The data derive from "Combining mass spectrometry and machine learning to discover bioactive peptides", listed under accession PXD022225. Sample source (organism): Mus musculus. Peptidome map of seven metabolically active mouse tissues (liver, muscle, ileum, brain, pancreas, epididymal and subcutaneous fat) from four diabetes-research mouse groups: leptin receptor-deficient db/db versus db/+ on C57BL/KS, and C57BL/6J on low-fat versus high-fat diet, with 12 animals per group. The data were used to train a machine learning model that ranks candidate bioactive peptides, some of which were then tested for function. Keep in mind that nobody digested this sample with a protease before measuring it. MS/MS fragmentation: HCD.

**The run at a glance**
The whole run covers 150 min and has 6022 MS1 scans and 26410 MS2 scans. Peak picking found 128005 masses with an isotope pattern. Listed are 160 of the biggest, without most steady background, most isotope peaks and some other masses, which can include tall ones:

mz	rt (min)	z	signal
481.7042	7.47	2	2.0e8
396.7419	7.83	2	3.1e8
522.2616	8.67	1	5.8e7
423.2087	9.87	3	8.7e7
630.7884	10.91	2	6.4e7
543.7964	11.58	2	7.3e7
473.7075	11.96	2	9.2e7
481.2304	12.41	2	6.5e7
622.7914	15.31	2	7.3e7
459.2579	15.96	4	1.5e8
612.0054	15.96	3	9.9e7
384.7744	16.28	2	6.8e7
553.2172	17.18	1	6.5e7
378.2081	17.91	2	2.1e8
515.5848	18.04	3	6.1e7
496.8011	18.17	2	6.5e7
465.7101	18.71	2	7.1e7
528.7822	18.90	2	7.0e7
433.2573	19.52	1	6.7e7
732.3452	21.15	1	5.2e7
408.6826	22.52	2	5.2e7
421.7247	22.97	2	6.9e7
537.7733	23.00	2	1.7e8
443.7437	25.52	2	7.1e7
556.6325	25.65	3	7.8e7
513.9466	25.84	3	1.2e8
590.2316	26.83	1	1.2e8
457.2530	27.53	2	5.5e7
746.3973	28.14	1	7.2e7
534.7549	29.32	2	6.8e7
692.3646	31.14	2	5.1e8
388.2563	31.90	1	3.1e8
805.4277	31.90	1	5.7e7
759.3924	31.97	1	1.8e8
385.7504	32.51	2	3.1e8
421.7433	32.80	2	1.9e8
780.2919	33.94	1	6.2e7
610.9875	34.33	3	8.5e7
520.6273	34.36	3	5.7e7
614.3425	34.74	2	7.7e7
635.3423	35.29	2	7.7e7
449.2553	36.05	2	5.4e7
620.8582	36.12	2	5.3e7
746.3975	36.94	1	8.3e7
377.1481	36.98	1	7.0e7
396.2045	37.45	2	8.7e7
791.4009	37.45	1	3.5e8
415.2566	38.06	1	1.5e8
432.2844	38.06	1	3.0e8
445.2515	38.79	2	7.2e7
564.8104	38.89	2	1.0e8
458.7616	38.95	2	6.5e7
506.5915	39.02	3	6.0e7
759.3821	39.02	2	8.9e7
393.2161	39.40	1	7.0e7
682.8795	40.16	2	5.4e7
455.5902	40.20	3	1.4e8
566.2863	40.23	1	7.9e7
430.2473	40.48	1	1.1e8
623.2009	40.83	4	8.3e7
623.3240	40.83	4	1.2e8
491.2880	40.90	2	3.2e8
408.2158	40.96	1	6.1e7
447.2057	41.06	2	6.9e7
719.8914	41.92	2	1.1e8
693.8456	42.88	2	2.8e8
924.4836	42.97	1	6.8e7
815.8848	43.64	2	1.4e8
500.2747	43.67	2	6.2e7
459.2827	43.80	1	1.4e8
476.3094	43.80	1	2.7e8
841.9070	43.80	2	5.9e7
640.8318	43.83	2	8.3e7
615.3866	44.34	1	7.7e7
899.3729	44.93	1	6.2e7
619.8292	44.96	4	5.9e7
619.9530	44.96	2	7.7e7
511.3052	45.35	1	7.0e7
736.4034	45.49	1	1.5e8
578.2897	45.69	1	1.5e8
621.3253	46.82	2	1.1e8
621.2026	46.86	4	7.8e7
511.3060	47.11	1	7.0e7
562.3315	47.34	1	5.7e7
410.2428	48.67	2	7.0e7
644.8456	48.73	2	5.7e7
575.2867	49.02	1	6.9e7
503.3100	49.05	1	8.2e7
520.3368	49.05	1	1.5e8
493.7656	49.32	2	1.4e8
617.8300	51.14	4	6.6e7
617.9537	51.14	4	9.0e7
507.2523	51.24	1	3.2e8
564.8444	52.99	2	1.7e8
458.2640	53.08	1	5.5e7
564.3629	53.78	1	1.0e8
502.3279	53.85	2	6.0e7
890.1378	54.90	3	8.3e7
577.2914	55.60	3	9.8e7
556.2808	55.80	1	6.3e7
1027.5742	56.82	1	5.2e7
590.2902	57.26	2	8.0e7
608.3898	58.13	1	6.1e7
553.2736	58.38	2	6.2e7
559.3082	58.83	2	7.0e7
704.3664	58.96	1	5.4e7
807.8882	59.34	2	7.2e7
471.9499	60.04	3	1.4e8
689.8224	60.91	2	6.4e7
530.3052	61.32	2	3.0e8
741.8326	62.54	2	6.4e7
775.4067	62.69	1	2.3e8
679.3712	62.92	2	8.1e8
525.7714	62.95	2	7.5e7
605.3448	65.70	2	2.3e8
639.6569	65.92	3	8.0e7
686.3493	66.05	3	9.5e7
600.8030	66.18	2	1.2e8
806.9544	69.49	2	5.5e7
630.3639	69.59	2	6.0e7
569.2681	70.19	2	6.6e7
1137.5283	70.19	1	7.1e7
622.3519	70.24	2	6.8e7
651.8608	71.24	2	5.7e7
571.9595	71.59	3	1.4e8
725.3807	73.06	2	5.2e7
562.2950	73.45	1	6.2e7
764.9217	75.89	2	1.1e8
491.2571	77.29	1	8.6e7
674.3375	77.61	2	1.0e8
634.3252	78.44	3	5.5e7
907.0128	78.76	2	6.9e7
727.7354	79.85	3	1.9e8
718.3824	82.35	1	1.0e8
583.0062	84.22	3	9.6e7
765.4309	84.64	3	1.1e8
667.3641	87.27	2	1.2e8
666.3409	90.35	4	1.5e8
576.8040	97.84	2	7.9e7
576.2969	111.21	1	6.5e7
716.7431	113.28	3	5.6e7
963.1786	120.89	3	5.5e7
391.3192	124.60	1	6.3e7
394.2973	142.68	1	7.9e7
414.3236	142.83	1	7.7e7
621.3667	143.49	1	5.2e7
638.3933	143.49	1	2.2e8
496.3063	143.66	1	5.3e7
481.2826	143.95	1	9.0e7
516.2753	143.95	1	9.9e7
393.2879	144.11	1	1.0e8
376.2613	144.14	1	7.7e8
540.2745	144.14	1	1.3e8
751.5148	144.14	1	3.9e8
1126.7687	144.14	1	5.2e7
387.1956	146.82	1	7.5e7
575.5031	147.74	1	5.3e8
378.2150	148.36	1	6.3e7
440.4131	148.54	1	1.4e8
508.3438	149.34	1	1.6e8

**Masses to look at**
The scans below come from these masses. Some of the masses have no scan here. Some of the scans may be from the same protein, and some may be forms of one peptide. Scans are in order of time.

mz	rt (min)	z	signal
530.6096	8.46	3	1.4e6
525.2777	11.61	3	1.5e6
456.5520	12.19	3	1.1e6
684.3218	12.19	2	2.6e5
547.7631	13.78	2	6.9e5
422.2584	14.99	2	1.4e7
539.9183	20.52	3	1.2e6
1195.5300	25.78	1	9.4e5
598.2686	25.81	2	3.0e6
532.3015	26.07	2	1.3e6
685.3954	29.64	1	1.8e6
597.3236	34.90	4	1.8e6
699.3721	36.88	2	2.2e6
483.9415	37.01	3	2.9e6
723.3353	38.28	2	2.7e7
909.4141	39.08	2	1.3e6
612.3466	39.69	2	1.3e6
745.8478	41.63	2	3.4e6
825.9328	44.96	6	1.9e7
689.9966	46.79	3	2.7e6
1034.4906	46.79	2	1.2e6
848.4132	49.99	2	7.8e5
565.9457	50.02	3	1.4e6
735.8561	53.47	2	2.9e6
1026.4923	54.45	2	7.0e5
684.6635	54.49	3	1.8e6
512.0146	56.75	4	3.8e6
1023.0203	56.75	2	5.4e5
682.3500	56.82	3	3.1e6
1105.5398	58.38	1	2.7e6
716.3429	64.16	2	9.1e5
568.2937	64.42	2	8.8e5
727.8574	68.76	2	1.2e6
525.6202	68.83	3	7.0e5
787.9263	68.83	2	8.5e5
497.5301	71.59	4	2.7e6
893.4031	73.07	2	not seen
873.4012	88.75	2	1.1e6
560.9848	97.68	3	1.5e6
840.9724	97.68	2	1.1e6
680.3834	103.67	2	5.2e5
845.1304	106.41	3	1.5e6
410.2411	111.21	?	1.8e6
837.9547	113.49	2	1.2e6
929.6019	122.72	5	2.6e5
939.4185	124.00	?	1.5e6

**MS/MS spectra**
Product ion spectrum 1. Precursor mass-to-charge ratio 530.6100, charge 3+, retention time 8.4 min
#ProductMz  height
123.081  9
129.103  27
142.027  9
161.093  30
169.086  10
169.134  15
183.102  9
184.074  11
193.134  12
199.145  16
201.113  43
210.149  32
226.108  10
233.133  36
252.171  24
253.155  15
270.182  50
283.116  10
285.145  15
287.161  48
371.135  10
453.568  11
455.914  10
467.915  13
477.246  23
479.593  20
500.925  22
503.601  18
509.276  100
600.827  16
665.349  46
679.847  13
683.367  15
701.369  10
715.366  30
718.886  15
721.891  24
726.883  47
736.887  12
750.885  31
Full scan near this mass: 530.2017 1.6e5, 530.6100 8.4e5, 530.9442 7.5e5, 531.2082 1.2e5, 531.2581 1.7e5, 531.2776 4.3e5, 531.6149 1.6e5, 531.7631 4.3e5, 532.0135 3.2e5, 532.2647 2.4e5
Interpreted peaks: 161.093 y2 +AA | 600.827 y11^2+ | 665.349 y12^2+ +E | 721.891 y13^2+ +L | 679.847 b11^2+ | 715.366 b12^2+ +A | 750.885 b13^2+ +A | 233.133 a2 | 509.276 p-CH4SO^3+
Top candidate: M(ox)LEERKAARQEAAA (90%)
Source protein: NADH dehydrogenase [ubiquinone] 1 beta subcomplex subunit 10 (Ndufb10, Q9DCS9)

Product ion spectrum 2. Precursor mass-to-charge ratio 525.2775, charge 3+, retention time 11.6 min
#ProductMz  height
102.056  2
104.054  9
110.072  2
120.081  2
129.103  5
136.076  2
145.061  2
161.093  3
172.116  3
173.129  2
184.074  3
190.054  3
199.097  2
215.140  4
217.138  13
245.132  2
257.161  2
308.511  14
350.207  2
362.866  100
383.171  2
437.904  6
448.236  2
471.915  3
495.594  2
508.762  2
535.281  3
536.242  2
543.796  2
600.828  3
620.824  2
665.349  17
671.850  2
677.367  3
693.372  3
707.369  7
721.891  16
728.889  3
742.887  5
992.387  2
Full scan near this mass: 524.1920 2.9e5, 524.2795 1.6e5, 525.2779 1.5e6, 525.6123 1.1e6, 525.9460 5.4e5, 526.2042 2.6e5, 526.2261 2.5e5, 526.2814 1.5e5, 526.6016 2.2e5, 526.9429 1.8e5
Against scan 1, the neutral mass is about 16.00 Da lighter. Shared peaks include scan 1's y2, y11^2+, y12^2+ and y13^2+. Shifted by that mass, divided by the ion's charge: scan 1's b11^2+ to 671.850, b12^2+ to 707.369, b13^2+ to 742.887.
Interpreted peaks: 161.093 y2 +AA | 600.828 y11^2+ | 665.349 y12^2+ +E | 721.891 y13^2+ +L | 245.132 b2 +ML | 671.850 b11^2+ | 707.369 b12^2+ +A | 742.887 b13^2+ +A | 217.138 a2 | 102.056 imm E | 104.054 imm M
Top candidate: MLEERKAARQEAAA (90%)
Source protein: NADH dehydrogenase [ubiquinone] 1 beta subcomplex subunit 10 (Ndufb10, Q9DCS9)

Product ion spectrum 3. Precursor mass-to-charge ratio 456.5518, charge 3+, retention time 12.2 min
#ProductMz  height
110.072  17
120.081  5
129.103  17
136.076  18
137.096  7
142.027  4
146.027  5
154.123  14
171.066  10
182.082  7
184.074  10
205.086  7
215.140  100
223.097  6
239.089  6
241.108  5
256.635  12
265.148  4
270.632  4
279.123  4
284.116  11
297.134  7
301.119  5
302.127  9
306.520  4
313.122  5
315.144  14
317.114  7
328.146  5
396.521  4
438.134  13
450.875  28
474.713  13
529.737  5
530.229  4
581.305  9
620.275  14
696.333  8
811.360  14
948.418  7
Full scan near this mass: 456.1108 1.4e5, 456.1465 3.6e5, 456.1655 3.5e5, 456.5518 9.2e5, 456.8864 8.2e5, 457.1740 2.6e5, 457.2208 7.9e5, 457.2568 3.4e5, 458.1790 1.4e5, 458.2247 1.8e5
Interpreted peaks: 182.082 y1 +Y | 581.305 y5 | 696.333 y6 +D | 811.360 y7 +D | 948.418 y8 +H | 474.713 y8^2+ | 620.275 y10^2+ +YQ | 529.737 y9-H2O^2+ | 530.229 y9-NH3^2+ | 270.632 b4-NH3^2+ | 328.146 b5-NH3^2+ | 450.875 p-NH3^3+ | 110.072 imm H | 136.076 imm Y
Top candidate: KYQHDDGRVSY (99%)
Source protein: Glia maturation factor beta (Gmfb, Q9CQI3)

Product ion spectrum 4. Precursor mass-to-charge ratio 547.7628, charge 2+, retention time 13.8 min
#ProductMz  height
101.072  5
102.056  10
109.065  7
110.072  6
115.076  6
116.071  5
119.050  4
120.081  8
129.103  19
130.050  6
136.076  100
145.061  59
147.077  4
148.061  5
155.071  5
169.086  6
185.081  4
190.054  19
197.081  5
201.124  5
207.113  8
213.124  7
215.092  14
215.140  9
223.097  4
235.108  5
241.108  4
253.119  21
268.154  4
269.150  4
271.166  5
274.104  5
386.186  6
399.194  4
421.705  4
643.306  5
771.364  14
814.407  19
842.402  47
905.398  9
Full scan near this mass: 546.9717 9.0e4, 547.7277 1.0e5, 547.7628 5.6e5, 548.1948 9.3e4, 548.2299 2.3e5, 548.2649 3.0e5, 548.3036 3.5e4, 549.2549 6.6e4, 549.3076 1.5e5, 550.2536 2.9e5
Interpreted peaks: 253.119 y2 +YA | 643.306 b5 | 771.364 b6 +Q | 386.186 b6^2+ | 842.402 b7 +A | 421.705 b7^2+ | 235.108 y2-H2O | 201.124 a2 | 814.407 a7 | 101.072 imm Q | 102.056 imm E | 136.076 imm Y
Top candidate: VEREEQAYA (90%)
Source protein: Secernin-2 (Scrn2, Q8VCA8)

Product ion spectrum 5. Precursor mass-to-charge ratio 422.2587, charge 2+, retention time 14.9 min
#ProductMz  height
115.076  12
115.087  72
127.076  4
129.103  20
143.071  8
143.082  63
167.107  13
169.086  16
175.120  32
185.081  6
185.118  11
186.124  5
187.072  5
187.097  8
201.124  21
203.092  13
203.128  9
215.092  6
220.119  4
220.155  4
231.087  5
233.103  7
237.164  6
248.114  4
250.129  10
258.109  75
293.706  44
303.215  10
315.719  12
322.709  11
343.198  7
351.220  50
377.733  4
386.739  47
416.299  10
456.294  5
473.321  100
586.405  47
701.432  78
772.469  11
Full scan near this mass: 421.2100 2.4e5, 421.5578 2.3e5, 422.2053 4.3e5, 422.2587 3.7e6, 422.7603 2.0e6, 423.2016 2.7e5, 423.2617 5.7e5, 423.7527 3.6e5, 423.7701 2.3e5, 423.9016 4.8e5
Interpreted peaks: 175.120 y1 +R | 303.215 y2 +K | 416.299 y3 +L | 473.321 y4 +G | 237.164 y4^2+ | 586.405 y5 +L | 293.706 y5^2+ | 701.432 y6 +D | 351.220 y6^2+ | 772.469 y7 +A | 386.739 y7^2+ | 143.082 b2 +AA | 258.109 b3 +D | 456.294 y4-NH3 | 377.733 y7-H2O^2+ | 115.087 a2 | 187.072 internal AD
Top candidate: AADLGLKR (99%)
Source protein: Adenosine 5'-monophosphoramidase HINT1 (Hint1, P70349)

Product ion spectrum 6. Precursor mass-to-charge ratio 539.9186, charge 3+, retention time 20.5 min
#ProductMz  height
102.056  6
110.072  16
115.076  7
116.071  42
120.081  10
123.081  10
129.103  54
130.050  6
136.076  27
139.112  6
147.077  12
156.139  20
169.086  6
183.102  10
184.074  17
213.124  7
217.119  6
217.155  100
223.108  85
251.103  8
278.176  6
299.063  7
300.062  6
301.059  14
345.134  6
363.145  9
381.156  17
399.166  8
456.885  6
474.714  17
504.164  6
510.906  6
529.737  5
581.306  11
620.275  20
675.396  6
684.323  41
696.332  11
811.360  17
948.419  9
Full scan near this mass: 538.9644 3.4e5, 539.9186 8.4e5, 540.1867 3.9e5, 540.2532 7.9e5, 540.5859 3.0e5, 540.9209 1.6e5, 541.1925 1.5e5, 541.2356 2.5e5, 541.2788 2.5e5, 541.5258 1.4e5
Against scan 3, this peptide measures about 250.10 Da heavier. Shared peaks include scan 3's y5, y6, y7, y8, y8^2+ and y10^2+.
Interpreted peaks: 581.306 y5 | 696.332 y6 +D | 811.360 y7 +D | 948.419 y8 +H | 474.714 y8^2+ | 620.275 y10^2+ +YQ | 684.323 y11^2+ +K | 510.906 y12^3+ +Y | 251.103 b2 +SY | 529.737 y9-H2O^2+ | 223.108 a2 | 381.156 internal QHD | 110.072 imm H | 136.076 imm Y
Top candidate: SYKYQHDDGRVSY (99%)
Source protein: Glia maturation factor beta (Gmfb, Q9CQI3)

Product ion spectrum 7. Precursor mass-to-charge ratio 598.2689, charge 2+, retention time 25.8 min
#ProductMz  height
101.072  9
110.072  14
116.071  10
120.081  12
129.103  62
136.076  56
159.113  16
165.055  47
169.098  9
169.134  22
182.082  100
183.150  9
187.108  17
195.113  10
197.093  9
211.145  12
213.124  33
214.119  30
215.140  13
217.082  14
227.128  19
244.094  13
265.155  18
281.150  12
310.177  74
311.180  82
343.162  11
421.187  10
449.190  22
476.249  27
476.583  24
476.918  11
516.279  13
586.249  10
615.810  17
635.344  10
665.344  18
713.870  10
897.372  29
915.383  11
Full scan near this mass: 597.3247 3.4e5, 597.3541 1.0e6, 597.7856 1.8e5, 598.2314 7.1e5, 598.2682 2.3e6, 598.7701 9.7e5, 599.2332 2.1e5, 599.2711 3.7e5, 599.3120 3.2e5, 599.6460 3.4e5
Interpreted peaks: 182.082 y1 +Y | 281.150 y2 +V | 214.119 b2 +VN | 343.162 b3 +E | 586.249 b6 +GAD | 915.383 b10 | 197.093 b2-NH3 | 897.372 b10-H2O | 244.094 internal GAD | 101.072 imm Q | 136.076 imm Y
Top candidate: VNEGADGGQSVY (90%)
Source protein: Adenosine 5'-monophosphoramidase HINT1 (Hint1, P70349)

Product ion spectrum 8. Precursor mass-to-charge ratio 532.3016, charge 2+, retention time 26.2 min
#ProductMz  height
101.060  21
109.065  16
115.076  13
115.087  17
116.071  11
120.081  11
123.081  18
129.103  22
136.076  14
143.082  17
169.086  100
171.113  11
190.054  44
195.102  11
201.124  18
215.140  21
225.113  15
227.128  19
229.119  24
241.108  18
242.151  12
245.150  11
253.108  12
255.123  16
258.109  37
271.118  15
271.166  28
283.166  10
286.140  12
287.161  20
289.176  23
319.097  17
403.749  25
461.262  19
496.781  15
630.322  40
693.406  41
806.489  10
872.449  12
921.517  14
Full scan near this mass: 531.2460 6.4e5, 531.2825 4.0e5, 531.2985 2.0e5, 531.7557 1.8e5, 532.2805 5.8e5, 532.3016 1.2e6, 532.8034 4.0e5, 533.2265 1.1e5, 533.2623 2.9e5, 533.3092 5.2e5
Relative to scan 5, the neutral mass is about 220.09 Da heavier. The peaks in common include scan 5's b2 and b3. Moved by the same mass, divided by the ion's charge: scan 5's y4 to 693.406 (y6 here), y5 to 806.489 (y7 here), y5^2+ to 403.749 (y7^2+ here), y6 to 921.517 (y8 here), y6^2+ to 461.262 (y8^2+ here).
Interpreted peaks: 693.406 y6 | 806.489 y7 +L | 403.749 y7^2+ | 921.517 y8 +D | 461.262 y8^2+ | 496.781 y9^2+ +A | 143.082 b2 +AA | 258.109 b3 +D | 115.087 a2 | 286.140 internal DLG | 136.076 imm Y
Top candidate: AADLGLKRGY (90%)
Source protein: Adenosine 5'-monophosphoramidase HINT1 (Hint1, P70349)

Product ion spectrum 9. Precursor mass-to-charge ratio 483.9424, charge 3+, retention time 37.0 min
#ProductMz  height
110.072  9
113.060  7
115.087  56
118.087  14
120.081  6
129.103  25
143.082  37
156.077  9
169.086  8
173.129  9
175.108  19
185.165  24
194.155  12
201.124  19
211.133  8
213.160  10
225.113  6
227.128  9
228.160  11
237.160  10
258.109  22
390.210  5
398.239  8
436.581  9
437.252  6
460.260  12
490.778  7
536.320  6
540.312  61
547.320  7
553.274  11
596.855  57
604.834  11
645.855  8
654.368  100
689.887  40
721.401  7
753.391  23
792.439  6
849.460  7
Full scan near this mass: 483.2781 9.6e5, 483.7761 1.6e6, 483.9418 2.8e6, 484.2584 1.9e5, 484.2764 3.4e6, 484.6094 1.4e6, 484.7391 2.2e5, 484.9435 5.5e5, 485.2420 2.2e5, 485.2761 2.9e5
Compared with scan 8, this peptide measures about 386.22 Da heavier. The peaks in common include that scan's b2 and b3. Shifted by that mass, divided by the ion's charge: that scan's y7^2+ to 596.855 (y10^2+ here), y8^2+ to 654.368 (y11^2+ here), y9^2+ to 689.887 (y12^2+ here).
Interpreted peaks: 118.087 y1 +V | 540.312 y9^2+ | 596.855 y10^2+ +L | 398.239 y10^3+ | 654.368 y11^2+ +D | 436.581 y11^3+ | 689.887 y12^2+ +A | 460.260 y12^3+ | 143.082 b2 +AA | 258.109 b3 +D | 645.855 y11-NH3^2+ | 115.087 a2
Top candidate: AADLGLKRGYRMV (90%)
Source protein: Adenosine 5'-monophosphoramidase HINT1 (Hint1, P70349)

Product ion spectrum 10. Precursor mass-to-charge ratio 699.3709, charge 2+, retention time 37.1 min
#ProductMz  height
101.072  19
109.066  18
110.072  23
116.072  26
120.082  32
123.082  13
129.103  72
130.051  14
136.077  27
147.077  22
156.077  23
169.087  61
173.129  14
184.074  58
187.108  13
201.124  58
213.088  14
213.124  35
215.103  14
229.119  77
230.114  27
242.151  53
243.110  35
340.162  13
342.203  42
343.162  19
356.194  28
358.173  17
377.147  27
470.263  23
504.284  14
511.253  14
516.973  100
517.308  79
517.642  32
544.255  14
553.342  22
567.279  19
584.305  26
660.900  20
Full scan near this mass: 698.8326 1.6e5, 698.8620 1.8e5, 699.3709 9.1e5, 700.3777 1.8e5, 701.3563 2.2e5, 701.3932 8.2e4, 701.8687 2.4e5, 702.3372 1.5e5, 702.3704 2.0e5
Interpreted peaks: nothing assigned
Top candidate: unknown

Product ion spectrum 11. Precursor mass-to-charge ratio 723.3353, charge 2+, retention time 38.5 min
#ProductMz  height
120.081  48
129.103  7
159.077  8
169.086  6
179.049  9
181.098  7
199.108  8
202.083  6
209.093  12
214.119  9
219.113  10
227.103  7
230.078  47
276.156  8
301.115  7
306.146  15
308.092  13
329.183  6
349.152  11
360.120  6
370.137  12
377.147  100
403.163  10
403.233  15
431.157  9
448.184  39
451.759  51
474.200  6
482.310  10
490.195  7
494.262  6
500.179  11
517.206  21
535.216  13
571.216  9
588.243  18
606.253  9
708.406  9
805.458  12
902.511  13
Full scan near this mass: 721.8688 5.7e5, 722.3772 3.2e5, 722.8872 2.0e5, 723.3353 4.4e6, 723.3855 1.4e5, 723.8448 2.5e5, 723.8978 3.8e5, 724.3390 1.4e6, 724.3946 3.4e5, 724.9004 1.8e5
Interpreted peaks: 214.119 b2 +VN
Top candidate: VNEGADGGQSVYHI (60%)
Source protein: Adenosine 5'-monophosphoramidase HINT1 (Hint1, P70349), if the peptide is right

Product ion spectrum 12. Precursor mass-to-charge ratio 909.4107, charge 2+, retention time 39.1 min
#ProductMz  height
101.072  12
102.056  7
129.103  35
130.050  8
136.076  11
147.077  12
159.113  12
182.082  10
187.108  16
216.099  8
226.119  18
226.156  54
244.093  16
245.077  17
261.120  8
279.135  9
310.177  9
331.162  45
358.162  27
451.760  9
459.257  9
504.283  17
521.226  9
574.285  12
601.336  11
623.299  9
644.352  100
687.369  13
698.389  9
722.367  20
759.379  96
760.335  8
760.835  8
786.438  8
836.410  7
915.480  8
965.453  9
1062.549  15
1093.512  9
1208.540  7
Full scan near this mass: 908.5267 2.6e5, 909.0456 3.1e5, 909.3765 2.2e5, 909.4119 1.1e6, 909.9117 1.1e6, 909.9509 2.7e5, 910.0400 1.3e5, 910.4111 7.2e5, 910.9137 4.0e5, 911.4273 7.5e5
Compared with scan 7, the neutral mass is about 622.28 Da heavier. The peaks in common include that scan's y1. Moved by the same mass: that scan's b2 to 836.410 (b7 here), b3 to 965.453 (b8 here), b6 to 1208.540 (b11 here).
Interpreted peaks: 182.082 y1 +Y | 623.299 b5 | 722.367 b6 +V | 836.410 b7 +N | 965.453 b8 +E | 1093.512 b10 +GA | 1208.540 b11 +D | 760.335 b15-H2O^2+ | 101.072 imm Q | 102.056 imm E | 136.076 imm Y | 760.835 b15-H2O^2+ M+1
Top candidate: GYRM(ox)VVNEGADGGQSVY (90%)
Source protein: Adenosine 5'-monophosphoramidase HINT1 (Hint1, P70349)

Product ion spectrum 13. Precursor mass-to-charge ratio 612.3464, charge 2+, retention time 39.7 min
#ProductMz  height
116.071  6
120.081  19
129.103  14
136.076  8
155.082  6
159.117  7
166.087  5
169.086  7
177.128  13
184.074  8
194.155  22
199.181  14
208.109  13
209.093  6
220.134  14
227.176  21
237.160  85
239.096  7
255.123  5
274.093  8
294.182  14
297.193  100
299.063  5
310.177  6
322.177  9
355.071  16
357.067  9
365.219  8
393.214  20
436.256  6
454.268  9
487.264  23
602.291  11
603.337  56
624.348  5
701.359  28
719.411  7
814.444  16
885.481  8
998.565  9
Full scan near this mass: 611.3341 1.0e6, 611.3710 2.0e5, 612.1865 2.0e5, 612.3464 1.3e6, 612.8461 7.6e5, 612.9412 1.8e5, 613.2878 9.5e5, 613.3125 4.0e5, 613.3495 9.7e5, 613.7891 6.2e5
Interpreted peaks: 487.264 y4 | 602.291 y5 +D | 701.359 y6 +V | 814.444 y7 +I | 885.481 y8 +A | 998.565 y9 +L | 208.109 b2-H2O | 209.093 b2-NH3 | 322.177 b3-NH3 | 393.214 b4-NH3 | 719.411 b7-H2O | 603.337 p-H2O^2+
Top candidate: QPLAIVDQRPS (99%)
Source protein: Gap junction alpha-1 protein (Gja1, P23242)

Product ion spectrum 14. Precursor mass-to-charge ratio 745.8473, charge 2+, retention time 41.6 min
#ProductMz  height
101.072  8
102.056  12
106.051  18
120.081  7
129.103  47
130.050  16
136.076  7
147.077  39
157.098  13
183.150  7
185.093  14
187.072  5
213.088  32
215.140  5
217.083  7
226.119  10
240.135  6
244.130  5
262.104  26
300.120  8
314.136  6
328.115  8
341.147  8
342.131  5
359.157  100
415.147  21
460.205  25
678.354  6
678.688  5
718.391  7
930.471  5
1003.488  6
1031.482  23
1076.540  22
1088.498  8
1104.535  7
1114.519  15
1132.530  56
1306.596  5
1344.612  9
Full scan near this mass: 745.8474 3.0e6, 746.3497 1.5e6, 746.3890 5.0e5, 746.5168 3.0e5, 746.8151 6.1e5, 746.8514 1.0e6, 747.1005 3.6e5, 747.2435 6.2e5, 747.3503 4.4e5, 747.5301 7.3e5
Interpreted peaks: 147.077 y1 +Q | 262.104 y2 +D | 359.157 y3 +P | 460.205 y4 +T | 1076.540 y9 | 1306.596 y11 +DD | 185.093 b2 +SP | 300.120 b3 +D | 415.147 b4 +D | 1031.482 b9 | 1132.530 b10 +T | 1344.612 b12 +PD | 130.050 y1-NH3 | 341.147 y3-H2O | 342.131 y3-NH3 | 1114.519 b10-H2O | 157.098 a2 | 1003.488 a9 | 1104.535 a10 | 213.088 internal PD | 215.140 internal IT | 314.136 internal TPD | 328.115 internal PDD | 718.391 internal PSRYIT | 101.072 imm Q | 136.076 imm Y
Top candidate: SPDDPSRYITPDQ (99%)
Source protein: Alpha-enolase (Eno1, P17182)

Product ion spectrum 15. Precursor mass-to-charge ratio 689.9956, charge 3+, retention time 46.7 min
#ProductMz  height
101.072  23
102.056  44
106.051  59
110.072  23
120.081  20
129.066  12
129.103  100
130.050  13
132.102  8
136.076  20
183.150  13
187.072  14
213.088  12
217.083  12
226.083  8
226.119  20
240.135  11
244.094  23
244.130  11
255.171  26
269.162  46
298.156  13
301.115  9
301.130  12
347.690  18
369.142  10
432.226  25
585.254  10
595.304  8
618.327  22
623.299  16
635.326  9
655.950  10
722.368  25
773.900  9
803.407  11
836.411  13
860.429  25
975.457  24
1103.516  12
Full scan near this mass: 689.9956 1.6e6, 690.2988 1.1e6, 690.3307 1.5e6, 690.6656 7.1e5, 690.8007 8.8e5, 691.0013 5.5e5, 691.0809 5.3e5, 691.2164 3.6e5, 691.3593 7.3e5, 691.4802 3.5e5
Against scan 12, this peptide measures about 250.16 Da heavier. The peaks in common include scan 12's b5, b6 and b7.
Interpreted peaks: 132.102 y1 +I | 269.162 y2 +H | 432.226 y3 +Y | 618.327 y5 +SV | 803.407 y7 +GQ | 860.429 y8 +G | 975.457 y9 +D | 1103.516 y11 +GA | 623.299 b5 | 722.368 b6 +V | 836.411 b7 +N | 595.304 a5 | 244.094 internal GAD | 301.115 internal NEG | 101.072 imm Q | 102.056 imm E | 110.072 imm H | 136.076 imm Y
Top candidate: GYRM(ox)VVNEGADGGQSVYHI (99%)
Source protein: Adenosine 5'-monophosphoramidase HINT1 (Hint1, P70349)

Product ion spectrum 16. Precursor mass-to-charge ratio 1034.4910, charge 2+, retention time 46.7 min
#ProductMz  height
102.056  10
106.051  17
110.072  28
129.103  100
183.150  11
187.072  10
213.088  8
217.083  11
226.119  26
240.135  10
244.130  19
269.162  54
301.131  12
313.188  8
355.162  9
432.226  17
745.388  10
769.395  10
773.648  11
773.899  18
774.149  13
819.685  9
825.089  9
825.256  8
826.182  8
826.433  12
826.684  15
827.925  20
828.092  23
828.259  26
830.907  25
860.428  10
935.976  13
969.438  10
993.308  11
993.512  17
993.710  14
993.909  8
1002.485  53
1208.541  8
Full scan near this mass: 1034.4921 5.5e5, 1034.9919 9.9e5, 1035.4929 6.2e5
Same neutral mass as scan 15, in a different charge state and at about the same time. The peaks in common include scan 15's y2, y3 and y8.
Interpreted peaks: 269.162 y2 +HI | 432.226 y3 +Y | 860.428 y8 | 1208.541 b11 | 1002.485 p-CH4SO^2+ | 102.056 imm E | 110.072 imm H
Top candidate: GYRM(ox)VVNEGADGGQSVYHI (60%)
Source protein: Adenosine 5'-monophosphoramidase HINT1 (Hint1, P70349), if the peptide is right

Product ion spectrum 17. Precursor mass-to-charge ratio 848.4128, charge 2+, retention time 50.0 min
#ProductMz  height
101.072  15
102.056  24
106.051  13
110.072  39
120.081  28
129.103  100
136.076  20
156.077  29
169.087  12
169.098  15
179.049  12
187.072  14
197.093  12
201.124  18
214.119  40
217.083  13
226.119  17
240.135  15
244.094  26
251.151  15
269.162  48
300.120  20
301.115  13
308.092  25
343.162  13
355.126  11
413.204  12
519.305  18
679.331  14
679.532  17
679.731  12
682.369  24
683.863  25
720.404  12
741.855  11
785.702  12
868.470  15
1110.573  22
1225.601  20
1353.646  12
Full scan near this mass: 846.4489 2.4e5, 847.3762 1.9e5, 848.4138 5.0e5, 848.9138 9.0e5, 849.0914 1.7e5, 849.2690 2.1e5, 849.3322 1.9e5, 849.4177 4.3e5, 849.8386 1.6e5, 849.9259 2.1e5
Against scan 7, the neutral mass is about 500.29 Da heavier. Recurring here: scan 7's b2 and b3. Shifted by that mass: that scan's y1 to 682.369 (y5 here).
Interpreted peaks: 269.162 y2 +HL | 519.305 y4 +HI | 682.369 y5 +Y | 868.470 y7 +SV | 1110.573 y10 +GGQ | 1225.601 y11 +D | 741.855 y14^2+ +EGA | 214.119 b2 +VN | 343.162 b3 +E | 251.151 y2-H2O | 197.093 b2-NH3 | 244.094 internal GAD | 301.115 internal NEG | 101.072 imm Q | 102.056 imm E | 110.072 imm H | 136.076 imm Y
Top candidate: VNEGADGGQSVYHIHL (99%)
Source protein: Adenosine 5'-monophosphoramidase HINT1 (Hint1, P70349)

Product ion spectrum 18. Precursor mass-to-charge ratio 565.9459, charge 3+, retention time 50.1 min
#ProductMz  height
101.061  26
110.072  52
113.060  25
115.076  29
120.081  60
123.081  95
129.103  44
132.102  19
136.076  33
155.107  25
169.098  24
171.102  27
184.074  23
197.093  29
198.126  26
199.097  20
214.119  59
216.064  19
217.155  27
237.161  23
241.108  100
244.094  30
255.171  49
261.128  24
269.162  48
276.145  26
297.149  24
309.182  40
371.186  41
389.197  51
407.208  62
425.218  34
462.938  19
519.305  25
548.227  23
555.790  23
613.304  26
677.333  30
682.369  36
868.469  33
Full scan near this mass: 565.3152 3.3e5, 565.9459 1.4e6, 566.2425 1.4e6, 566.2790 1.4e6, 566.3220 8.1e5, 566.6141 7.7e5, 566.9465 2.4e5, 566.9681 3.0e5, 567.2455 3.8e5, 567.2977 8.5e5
Same neutral mass as scan 17, at another charge and at about the same time. Shared peaks include scan 17's b2, y2, y4, y5 and y7.
Interpreted peaks: 132.102 y1 +L | 269.162 y2 +H | 519.305 y4 +HI | 682.369 y5 +Y | 868.469 y7 +SV | 555.790 y10^2+ +GGQ | 613.304 y11^2+ +D | 677.333 y13^2+ +GA | 214.119 b2 +VN | 197.093 b2-NH3 | 244.094 internal GAD | 110.072 imm H | 136.076 imm Y
Top candidate: VNEGADGGQSVYHIHL (99%)
Source protein: Adenosine 5'-monophosphoramidase HINT1 (Hint1, P70349)

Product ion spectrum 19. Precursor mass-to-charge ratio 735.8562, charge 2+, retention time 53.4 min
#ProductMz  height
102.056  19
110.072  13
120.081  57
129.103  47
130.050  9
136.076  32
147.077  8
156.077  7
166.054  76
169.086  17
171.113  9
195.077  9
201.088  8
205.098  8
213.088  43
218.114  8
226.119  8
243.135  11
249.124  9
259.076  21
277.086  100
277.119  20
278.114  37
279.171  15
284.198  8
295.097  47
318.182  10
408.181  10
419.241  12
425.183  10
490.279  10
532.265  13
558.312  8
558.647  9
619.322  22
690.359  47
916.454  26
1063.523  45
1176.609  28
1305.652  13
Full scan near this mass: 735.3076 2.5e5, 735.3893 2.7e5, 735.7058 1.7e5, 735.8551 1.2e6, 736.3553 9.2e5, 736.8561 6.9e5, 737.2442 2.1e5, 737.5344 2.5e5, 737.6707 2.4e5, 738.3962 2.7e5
Interpreted peaks: 166.054 y1 +M(ox) | 295.097 y2 +E | 408.181 y3 +I | 419.241 b4 | 490.279 b5 +A | 619.322 b6 +E | 690.359 b7 +A | 916.454 b9 +PE | 1063.523 b10 +F | 532.265 b10^2+ | 1176.609 b11 +I | 1305.652 b12 +E | 277.086 y2-H2O | 201.088 internal AE | 243.135 internal IE | 249.124 internal EF-CO | 277.119 internal EF | 102.056 imm E | 110.072 imm H | 120.081 imm F
Top candidate: APIHAEAPEFIEM(ox) (99%)
Source protein: ATP synthase F(1) complex catalytic subunit beta, mitochondrial (Atp5f1b, P56480)

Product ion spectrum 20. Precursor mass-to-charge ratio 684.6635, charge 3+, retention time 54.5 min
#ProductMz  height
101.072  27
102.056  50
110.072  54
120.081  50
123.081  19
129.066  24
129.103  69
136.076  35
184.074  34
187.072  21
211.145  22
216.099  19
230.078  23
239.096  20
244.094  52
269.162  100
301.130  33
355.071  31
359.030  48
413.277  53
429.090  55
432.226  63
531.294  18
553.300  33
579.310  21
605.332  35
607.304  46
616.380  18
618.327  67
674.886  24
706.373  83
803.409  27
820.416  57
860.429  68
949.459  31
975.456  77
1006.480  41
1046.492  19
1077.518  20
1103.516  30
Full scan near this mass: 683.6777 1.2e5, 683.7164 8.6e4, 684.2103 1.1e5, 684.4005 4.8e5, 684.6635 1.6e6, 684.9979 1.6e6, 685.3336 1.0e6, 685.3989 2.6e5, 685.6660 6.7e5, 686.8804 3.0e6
Relative to scan 15, this peptide measures about 16.00 Da lighter. Recurring here: scan 15's y2, y3, y5, y7, y8, y9 and y11. Shifted by that mass: that scan's b5 to 607.304, b6 to 706.373, b7 to 820.416.
Interpreted peaks: 269.162 y2 +HI | 432.226 y3 +Y | 531.294 y4 +V | 618.327 y5 +S | 803.409 y7 +GQ | 860.429 y8 +G | 975.456 y9 +D | 1046.492 y10 +A | 1103.516 y11 +G | 607.304 b5 | 706.373 b6 +V | 820.416 b7 +N | 949.459 b8 +E | 1006.480 b9 +G | 1077.518 b10 +A | 579.310 a5 | 129.066 internal GA | 187.072 internal EG | 216.099 internal QS | 230.078 internal DGG | 244.094 internal NE | 301.130 internal YH | 101.072 imm Q | 102.056 imm E | 110.072 imm H | 136.076 imm Y
Top candidate: GYRMVVNEGADGGQSVYHI (99%)
Source protein: Adenosine 5'-monophosphoramidase HINT1 (Hint1, P70349)

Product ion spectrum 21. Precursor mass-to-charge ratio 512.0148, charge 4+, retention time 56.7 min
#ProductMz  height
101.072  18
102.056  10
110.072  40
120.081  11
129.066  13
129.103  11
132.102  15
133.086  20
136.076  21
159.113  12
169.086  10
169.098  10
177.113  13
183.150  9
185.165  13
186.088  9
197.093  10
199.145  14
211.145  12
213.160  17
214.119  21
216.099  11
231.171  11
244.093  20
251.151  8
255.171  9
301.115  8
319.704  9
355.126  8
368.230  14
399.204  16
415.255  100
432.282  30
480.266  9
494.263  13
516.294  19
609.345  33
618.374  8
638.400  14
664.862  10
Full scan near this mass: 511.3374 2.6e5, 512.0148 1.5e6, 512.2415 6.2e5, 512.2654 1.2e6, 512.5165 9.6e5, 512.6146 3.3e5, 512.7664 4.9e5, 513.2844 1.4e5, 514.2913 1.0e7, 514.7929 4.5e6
Compared with scan 18, the neutral mass is about 349.21 Da heavier. Shared peaks include that scan's b2 and y1. Shifted by that mass: scan 18's y2 to 618.374 (y5 here).
Interpreted peaks: 132.102 y1 +L | 231.171 y2 +V | 368.230 y3 +H | 618.374 y5 +HL | 516.294 y8^2+ +YHI | 609.345 y10^2+ +SV | 214.119 b2 +VN | 213.160 y2-H2O | 664.862 y11-NH3^2+ | 197.093 b2-NH3 | 244.093 internal GAD | 301.115 internal NEG | 101.072 imm Q | 102.056 imm E | 110.072 imm H | 136.076 imm Y
Top candidate: VNEGADGGQSVYHIHLHVL (90%)
Source protein: Adenosine 5'-monophosphoramidase HINT1 (Hint1, P70349)

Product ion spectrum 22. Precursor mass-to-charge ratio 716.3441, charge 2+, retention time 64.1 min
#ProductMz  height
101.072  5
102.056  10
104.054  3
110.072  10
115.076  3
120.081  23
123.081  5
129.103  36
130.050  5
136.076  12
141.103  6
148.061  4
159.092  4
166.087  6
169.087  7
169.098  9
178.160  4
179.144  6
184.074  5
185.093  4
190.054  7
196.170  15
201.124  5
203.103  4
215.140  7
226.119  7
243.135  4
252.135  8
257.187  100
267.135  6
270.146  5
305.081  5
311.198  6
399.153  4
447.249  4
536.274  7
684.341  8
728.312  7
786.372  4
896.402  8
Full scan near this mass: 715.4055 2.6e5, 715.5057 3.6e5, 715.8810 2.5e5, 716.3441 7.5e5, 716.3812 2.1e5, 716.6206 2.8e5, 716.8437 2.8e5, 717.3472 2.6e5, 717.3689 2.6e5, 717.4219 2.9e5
Interpreted peaks: 166.087 y1 +F | 267.135 y2 +T | 536.274 y5 +PAT | 169.098 b2 +PA | 399.153 b4 +DD | 728.312 b7 +LTD | 896.402 b9 +PA | 141.103 a2 | 120.081 imm F
Top candidate: PADDLTDPAPATTF (90%)
Source protein: ATP synthase F(1) complex catalytic subunit beta, mitochondrial (Atp5f1b, P56480)

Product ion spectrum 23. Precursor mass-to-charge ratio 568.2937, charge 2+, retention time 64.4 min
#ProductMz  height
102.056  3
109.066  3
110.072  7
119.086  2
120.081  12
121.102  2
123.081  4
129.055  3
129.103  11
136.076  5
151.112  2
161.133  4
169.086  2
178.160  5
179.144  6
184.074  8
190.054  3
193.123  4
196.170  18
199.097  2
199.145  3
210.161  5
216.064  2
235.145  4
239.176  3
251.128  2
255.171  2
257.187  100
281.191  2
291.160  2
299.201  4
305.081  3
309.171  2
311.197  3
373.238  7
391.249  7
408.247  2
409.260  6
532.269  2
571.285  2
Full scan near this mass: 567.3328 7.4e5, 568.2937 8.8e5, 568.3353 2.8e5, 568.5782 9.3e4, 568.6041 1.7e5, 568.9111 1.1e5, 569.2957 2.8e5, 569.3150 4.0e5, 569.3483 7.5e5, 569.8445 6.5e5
Interpreted peaks: nothing assigned
Top candidate: none found

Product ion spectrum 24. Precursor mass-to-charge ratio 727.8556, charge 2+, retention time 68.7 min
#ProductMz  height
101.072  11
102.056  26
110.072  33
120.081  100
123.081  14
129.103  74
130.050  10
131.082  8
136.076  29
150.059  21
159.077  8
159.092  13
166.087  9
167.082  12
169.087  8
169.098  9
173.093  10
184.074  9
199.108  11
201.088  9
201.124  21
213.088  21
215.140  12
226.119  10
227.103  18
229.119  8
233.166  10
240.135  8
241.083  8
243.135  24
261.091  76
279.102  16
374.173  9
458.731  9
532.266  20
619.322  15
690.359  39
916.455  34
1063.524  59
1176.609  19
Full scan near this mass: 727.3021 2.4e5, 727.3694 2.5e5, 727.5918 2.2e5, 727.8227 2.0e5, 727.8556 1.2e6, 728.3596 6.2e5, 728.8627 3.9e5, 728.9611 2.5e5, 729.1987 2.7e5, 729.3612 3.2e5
Compared with scan 19, the neutral mass is about 16.00 Da lighter. Recurring here: scan 19's b6, b7, b9, b10, b10^2+ and b11. Shifted by that mass: scan 19's y2 to 279.102.
Interpreted peaks: 150.059 y1 +M | 279.102 y2 +E | 169.098 b2 +AP | 619.322 b6 | 690.359 b7 +A | 916.455 b9 +PE | 458.731 b9^2+ | 1063.524 b10 +F | 532.266 b10^2+ | 1176.609 b11 +I | 261.091 y2-H2O | 374.173 y3-H2O | 173.093 internal AE-CO | 199.108 internal PE-CO | 201.088 internal AE | 215.140 internal IE-CO | 227.103 internal PE | 243.135 internal IE | 102.056 imm E | 110.072 imm H | 120.081 imm F
Top candidate: APIHAEAPEFIEM (99%)
Source protein: ATP synthase F(1) complex catalytic subunit beta, mitochondrial (Atp5f1b, P56480)

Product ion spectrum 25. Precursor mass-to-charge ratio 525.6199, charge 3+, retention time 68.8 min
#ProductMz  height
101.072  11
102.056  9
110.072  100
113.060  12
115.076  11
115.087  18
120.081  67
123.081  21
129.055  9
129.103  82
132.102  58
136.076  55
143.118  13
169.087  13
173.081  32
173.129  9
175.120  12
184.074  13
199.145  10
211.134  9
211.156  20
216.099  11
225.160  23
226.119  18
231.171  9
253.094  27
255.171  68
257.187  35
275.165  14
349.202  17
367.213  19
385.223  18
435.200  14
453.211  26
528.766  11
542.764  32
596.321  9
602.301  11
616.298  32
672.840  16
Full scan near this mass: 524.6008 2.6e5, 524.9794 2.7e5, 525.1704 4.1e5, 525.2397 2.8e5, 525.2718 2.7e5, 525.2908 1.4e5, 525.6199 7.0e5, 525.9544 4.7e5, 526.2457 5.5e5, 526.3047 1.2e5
Interpreted peaks: 132.102 y1 +I | 231.171 y2 +V | 253.094 b2 +HD | 453.211 b4 +IS | 542.764 b10^2+ | 616.298 b11^2+ +F | 672.840 b12^2+ +L | 435.200 b4-H2O | 596.321 internal PTHFL | 101.072 imm Q | 110.072 imm H | 120.081 imm F
Top candidate: HDISPQAPTHFLVI (90%)
Source protein: Adenosine 5'-monophosphoramidase HINT1 (Hint1, P70349)

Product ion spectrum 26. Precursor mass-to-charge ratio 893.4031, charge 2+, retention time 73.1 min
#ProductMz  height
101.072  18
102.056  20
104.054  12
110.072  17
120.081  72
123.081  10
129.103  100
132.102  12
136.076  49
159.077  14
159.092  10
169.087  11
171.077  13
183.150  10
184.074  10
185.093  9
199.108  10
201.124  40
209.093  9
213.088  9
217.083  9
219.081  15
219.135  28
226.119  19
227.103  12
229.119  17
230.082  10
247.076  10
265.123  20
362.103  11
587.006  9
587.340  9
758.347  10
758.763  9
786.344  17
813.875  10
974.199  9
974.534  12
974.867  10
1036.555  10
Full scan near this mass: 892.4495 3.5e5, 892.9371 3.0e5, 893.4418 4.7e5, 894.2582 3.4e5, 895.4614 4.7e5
Interpreted peaks: 265.123 y2 +M(ox)V | 786.344 b7 | 201.124 y2-CH4SO | 101.072 a2 | 758.347 a7 | 102.056 imm E | 104.054 imm M | 110.072 imm H | 120.081 imm F | 136.076 imm Y
Top candidate: AGEYDHLPEQAFYM(ox)V (60%)
Source protein: ATP synthase F(1) complex catalytic subunit beta, mitochondrial (Atp5f1b, P56480), if the peptide is right

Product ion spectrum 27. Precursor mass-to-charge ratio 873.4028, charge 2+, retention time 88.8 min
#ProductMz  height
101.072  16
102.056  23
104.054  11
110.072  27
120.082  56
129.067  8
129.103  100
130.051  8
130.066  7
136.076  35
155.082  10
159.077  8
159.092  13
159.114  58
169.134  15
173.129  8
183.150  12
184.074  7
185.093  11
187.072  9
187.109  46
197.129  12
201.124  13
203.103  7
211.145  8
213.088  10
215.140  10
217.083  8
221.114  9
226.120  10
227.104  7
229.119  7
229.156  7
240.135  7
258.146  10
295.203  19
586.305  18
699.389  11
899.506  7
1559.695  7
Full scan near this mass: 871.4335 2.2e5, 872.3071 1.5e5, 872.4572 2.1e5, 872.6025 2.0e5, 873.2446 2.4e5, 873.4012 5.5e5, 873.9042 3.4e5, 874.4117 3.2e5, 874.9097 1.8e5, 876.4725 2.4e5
Interpreted peaks: 586.305 y5 | 699.389 y6 +L | 899.506 y8 +SL | 1559.695 y14 | 187.109 b2 +SV | 258.146 b3 +A | 215.140 y2-CH4SO | 240.135 b3-H2O | 159.114 a2 | 102.056 imm E | 104.054 imm M | 110.072 imm H
Top candidate: SVADDDDESLLGHLM(ox)I (90%)
Source protein: Adenosine 5'-monophosphoramidase HINT1 (Hint1, P70349)

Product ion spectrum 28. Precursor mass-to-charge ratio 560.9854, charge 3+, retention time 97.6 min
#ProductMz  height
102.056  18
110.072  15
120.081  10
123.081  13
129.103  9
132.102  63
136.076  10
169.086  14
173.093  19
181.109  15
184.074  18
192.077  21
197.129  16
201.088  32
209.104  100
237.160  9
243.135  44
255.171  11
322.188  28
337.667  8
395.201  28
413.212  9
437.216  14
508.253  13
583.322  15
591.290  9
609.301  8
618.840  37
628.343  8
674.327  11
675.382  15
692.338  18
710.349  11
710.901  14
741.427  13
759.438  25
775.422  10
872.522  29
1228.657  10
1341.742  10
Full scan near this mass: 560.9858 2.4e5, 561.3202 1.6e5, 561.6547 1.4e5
Interpreted peaks: 132.102 y1 +L | 759.438 y7 | 872.522 y8 +L | 209.104 b2 +AH | 322.188 b3 +L | 437.216 b4 +D | 508.253 b5 +A | 609.301 b6 +T | 710.349 b7 +T | 583.322 b11^2+ | 618.840 b12^2+ +A | 675.382 b13^2+ +I | 710.901 b14^2+ +A | 775.422 b15^2+ +E | 243.135 y2-H2O | 741.427 y7-H2O | 1341.742 y13-H2O | 591.290 b6-H2O | 692.338 b7-H2O | 181.109 a2 | 173.093 internal AT | 201.088 internal AE | 102.056 imm E | 110.072 imm H
Top candidate: AHLDATTVLSRAIAEL (99%)
Source protein: ATP synthase F(1) complex catalytic subunit beta, mitochondrial (Atp5f1b, P56480)

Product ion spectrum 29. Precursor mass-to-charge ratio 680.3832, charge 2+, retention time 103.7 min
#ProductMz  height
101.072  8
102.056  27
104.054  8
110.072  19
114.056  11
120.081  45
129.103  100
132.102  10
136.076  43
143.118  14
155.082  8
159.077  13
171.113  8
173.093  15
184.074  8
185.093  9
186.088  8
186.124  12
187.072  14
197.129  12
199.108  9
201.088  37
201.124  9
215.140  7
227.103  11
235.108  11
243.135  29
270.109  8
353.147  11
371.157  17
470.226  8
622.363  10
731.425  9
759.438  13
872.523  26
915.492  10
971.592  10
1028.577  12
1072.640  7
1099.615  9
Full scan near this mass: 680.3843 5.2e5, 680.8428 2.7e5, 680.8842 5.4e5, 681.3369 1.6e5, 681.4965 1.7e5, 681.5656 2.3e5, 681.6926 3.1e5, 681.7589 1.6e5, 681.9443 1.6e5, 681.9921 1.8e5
Relative to scan 28, the neutral mass is about 321.18 Da lighter. Recurring here: scan 28's y1, y7 and y8. Shifted by that mass: scan 28's b5 to 187.072 (b2 here).
Interpreted peaks: 132.102 y1 +L | 759.438 y7 | 872.523 y8 +L | 971.592 y9 +V | 1072.640 y10 +T | 187.072 b2 +DA | 915.492 b9 | 1028.577 b10 +I | 1099.615 b11 +A | 243.135 y2-H2O | 270.109 b3-H2O | 371.157 b4-H2O | 470.226 b5-H2O | 159.077 a2 | 102.056 imm E
Top candidate: DATTVLSRAIAEL (99%)
Source protein: ATP synthase F(1) complex catalytic subunit beta, mitochondrial (Atp5f1b, P56480)

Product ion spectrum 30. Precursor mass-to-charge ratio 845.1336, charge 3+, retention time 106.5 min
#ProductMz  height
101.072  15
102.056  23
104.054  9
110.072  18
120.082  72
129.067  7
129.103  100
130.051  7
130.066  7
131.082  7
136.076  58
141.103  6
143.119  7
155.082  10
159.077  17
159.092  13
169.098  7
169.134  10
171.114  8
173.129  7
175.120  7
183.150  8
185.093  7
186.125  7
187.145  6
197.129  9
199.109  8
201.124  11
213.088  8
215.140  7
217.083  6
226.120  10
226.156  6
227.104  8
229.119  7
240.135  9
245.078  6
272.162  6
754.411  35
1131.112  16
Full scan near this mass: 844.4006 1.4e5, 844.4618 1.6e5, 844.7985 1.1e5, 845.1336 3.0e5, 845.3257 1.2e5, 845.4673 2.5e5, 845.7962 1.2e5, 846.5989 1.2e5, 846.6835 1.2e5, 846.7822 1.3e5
Interpreted peaks: nothing assigned
Top candidate: unidentified

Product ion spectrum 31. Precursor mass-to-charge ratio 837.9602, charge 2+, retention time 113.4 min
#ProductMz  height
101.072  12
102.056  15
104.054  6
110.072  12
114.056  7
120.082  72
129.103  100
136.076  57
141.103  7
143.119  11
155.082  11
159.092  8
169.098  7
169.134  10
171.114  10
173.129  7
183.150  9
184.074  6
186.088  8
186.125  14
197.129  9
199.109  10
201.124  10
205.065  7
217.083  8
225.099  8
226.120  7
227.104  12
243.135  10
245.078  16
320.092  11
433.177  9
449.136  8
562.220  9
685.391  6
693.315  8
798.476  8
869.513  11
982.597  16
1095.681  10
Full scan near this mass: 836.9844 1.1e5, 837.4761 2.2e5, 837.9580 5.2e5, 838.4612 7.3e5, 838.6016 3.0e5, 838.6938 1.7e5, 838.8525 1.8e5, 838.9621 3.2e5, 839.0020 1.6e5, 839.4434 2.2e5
Interpreted peaks: 693.315 y6 | 685.391 b6 | 798.476 b7 +I | 869.513 b8 +A | 982.597 b9 +I | 1095.681 b10 +L | 243.135 y2-H2O | 562.220 y5-H2O | 199.109 b2-NH3 | 101.072 imm Q | 102.056 imm E | 104.054 imm M
Top candidate: KSLQDIIAILGM(ox)DEL (90%)
Source protein: ATP synthase F(1) complex catalytic subunit beta, mitochondrial (Atp5f1b, P56480)

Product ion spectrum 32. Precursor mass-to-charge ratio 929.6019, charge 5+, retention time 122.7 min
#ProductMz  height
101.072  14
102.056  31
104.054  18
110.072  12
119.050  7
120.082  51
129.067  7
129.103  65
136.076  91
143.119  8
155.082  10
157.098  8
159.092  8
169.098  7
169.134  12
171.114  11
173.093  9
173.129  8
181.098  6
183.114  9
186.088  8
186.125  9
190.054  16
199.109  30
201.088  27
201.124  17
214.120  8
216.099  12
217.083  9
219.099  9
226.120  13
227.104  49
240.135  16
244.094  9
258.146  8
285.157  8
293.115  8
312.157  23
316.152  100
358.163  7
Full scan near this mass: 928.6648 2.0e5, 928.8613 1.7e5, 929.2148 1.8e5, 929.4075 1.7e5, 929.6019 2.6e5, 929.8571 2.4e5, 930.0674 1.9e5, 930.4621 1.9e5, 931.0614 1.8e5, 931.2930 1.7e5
Interpreted peaks: nothing assigned
Top candidate: unassigned

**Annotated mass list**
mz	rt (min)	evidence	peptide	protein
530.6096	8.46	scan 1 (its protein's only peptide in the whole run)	M(ox)LEERKAARQEAAA	Ndufb10 (rests on one peptide)
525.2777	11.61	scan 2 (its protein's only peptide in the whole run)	MLEERKAARQEAAA	Ndufb10 (rests on one peptide)
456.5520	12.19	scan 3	KYQHDDGRVSY	Gmfb
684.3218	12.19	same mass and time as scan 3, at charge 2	KYQHDDGRVSY	Gmfb
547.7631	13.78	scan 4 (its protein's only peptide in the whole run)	VEREEQAYA	Scrn2 (rests on one peptide)
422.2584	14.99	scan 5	AADLGLKR	Hint1
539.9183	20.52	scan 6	SYKYQHDDGRVSY	Gmfb
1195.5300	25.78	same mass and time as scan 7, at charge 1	VNEGADGGQSVY	Hint1
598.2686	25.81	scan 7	VNEGADGGQSVY	Hint1
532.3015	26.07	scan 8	AADLGLKRGY	Hint1
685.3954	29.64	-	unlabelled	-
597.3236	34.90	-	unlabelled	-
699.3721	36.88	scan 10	unlabelled	-
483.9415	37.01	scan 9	AADLGLKRGYRMV	Hint1
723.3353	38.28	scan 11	VNEGADGGQSVYHI (uncertain)	Hint1, if the peptide is right
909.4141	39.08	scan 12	GYRM(ox)VVNEGADGGQSVY	Hint1
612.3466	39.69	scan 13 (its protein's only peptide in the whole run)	QPLAIVDQRPS	Gja1 (rests on one peptide)
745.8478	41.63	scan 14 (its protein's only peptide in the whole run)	SPDDPSRYITPDQ	Eno1 (rests on one peptide)
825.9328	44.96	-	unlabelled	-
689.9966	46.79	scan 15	GYRM(ox)VVNEGADGGQSVYHI	Hint1
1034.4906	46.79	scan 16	GYRM(ox)VVNEGADGGQSVYHI (uncertain)	Hint1, if the peptide is right
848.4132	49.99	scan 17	VNEGADGGQSVYHIHL	Hint1
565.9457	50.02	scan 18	VNEGADGGQSVYHIHL	Hint1
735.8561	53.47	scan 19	APIHAEAPEFIEM(ox)	Atp5f1b
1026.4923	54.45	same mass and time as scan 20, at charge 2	GYRMVVNEGADGGQSVYHI	Hint1
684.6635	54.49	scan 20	GYRMVVNEGADGGQSVYHI	Hint1
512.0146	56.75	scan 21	VNEGADGGQSVYHIHLHVL	Hint1
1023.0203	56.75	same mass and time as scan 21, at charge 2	VNEGADGGQSVYHIHLHVL	Hint1
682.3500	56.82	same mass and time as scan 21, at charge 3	VNEGADGGQSVYHIHLHVL	Hint1
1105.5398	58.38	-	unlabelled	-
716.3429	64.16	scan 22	PADDLTDPAPATTF	Atp5f1b
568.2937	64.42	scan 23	unlabelled	-
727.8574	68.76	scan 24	APIHAEAPEFIEM	Atp5f1b
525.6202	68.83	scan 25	HDISPQAPTHFLVI	Hint1
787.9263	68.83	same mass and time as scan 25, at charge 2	HDISPQAPTHFLVI	Hint1
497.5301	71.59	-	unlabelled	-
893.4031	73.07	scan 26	AGEYDHLPEQAFYM(ox)V (uncertain)	Atp5f1b, if the peptide is right
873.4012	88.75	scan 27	SVADDDDESLLGHLM(ox)I	Hint1
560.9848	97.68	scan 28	AHLDATTVLSRAIAEL	Atp5f1b
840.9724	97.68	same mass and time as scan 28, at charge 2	AHLDATTVLSRAIAEL	Atp5f1b
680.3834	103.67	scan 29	DATTVLSRAIAEL	Atp5f1b
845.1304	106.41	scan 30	unlabelled	-
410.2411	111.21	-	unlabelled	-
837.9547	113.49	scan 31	KSLQDIIAILGM(ox)DEL	Atp5f1b
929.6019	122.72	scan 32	unlabelled	-
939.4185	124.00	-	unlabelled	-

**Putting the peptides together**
- Scans 3 and 6: 2 peptides of Glia maturation factor beta (Gmfb, Q9CQI3). These scans cover residues 72-84 of its 142 residues.
- Scans 5, 7, 8, 9, 12, 15, 17, 18, 20, 21, 25 and 27: 10 peptides of Adenosine 5'-monophosphoramidase HINT1 (Hint1, P70349). These scans cover residues 42-55, 64-79 and 85-116 of its 126 residues. Scans 11 and 16 may belong here too.
- Scans 19, 22, 24, 28, 29 and 31: 5 peptides of ATP synthase F(1) complex catalytic subunit beta, mitochondrial (Atp5f1b, P56480). These scans cover residues 164-176, 363-392 and 432-446 of its 529 residues. Scan 26 may belong here too.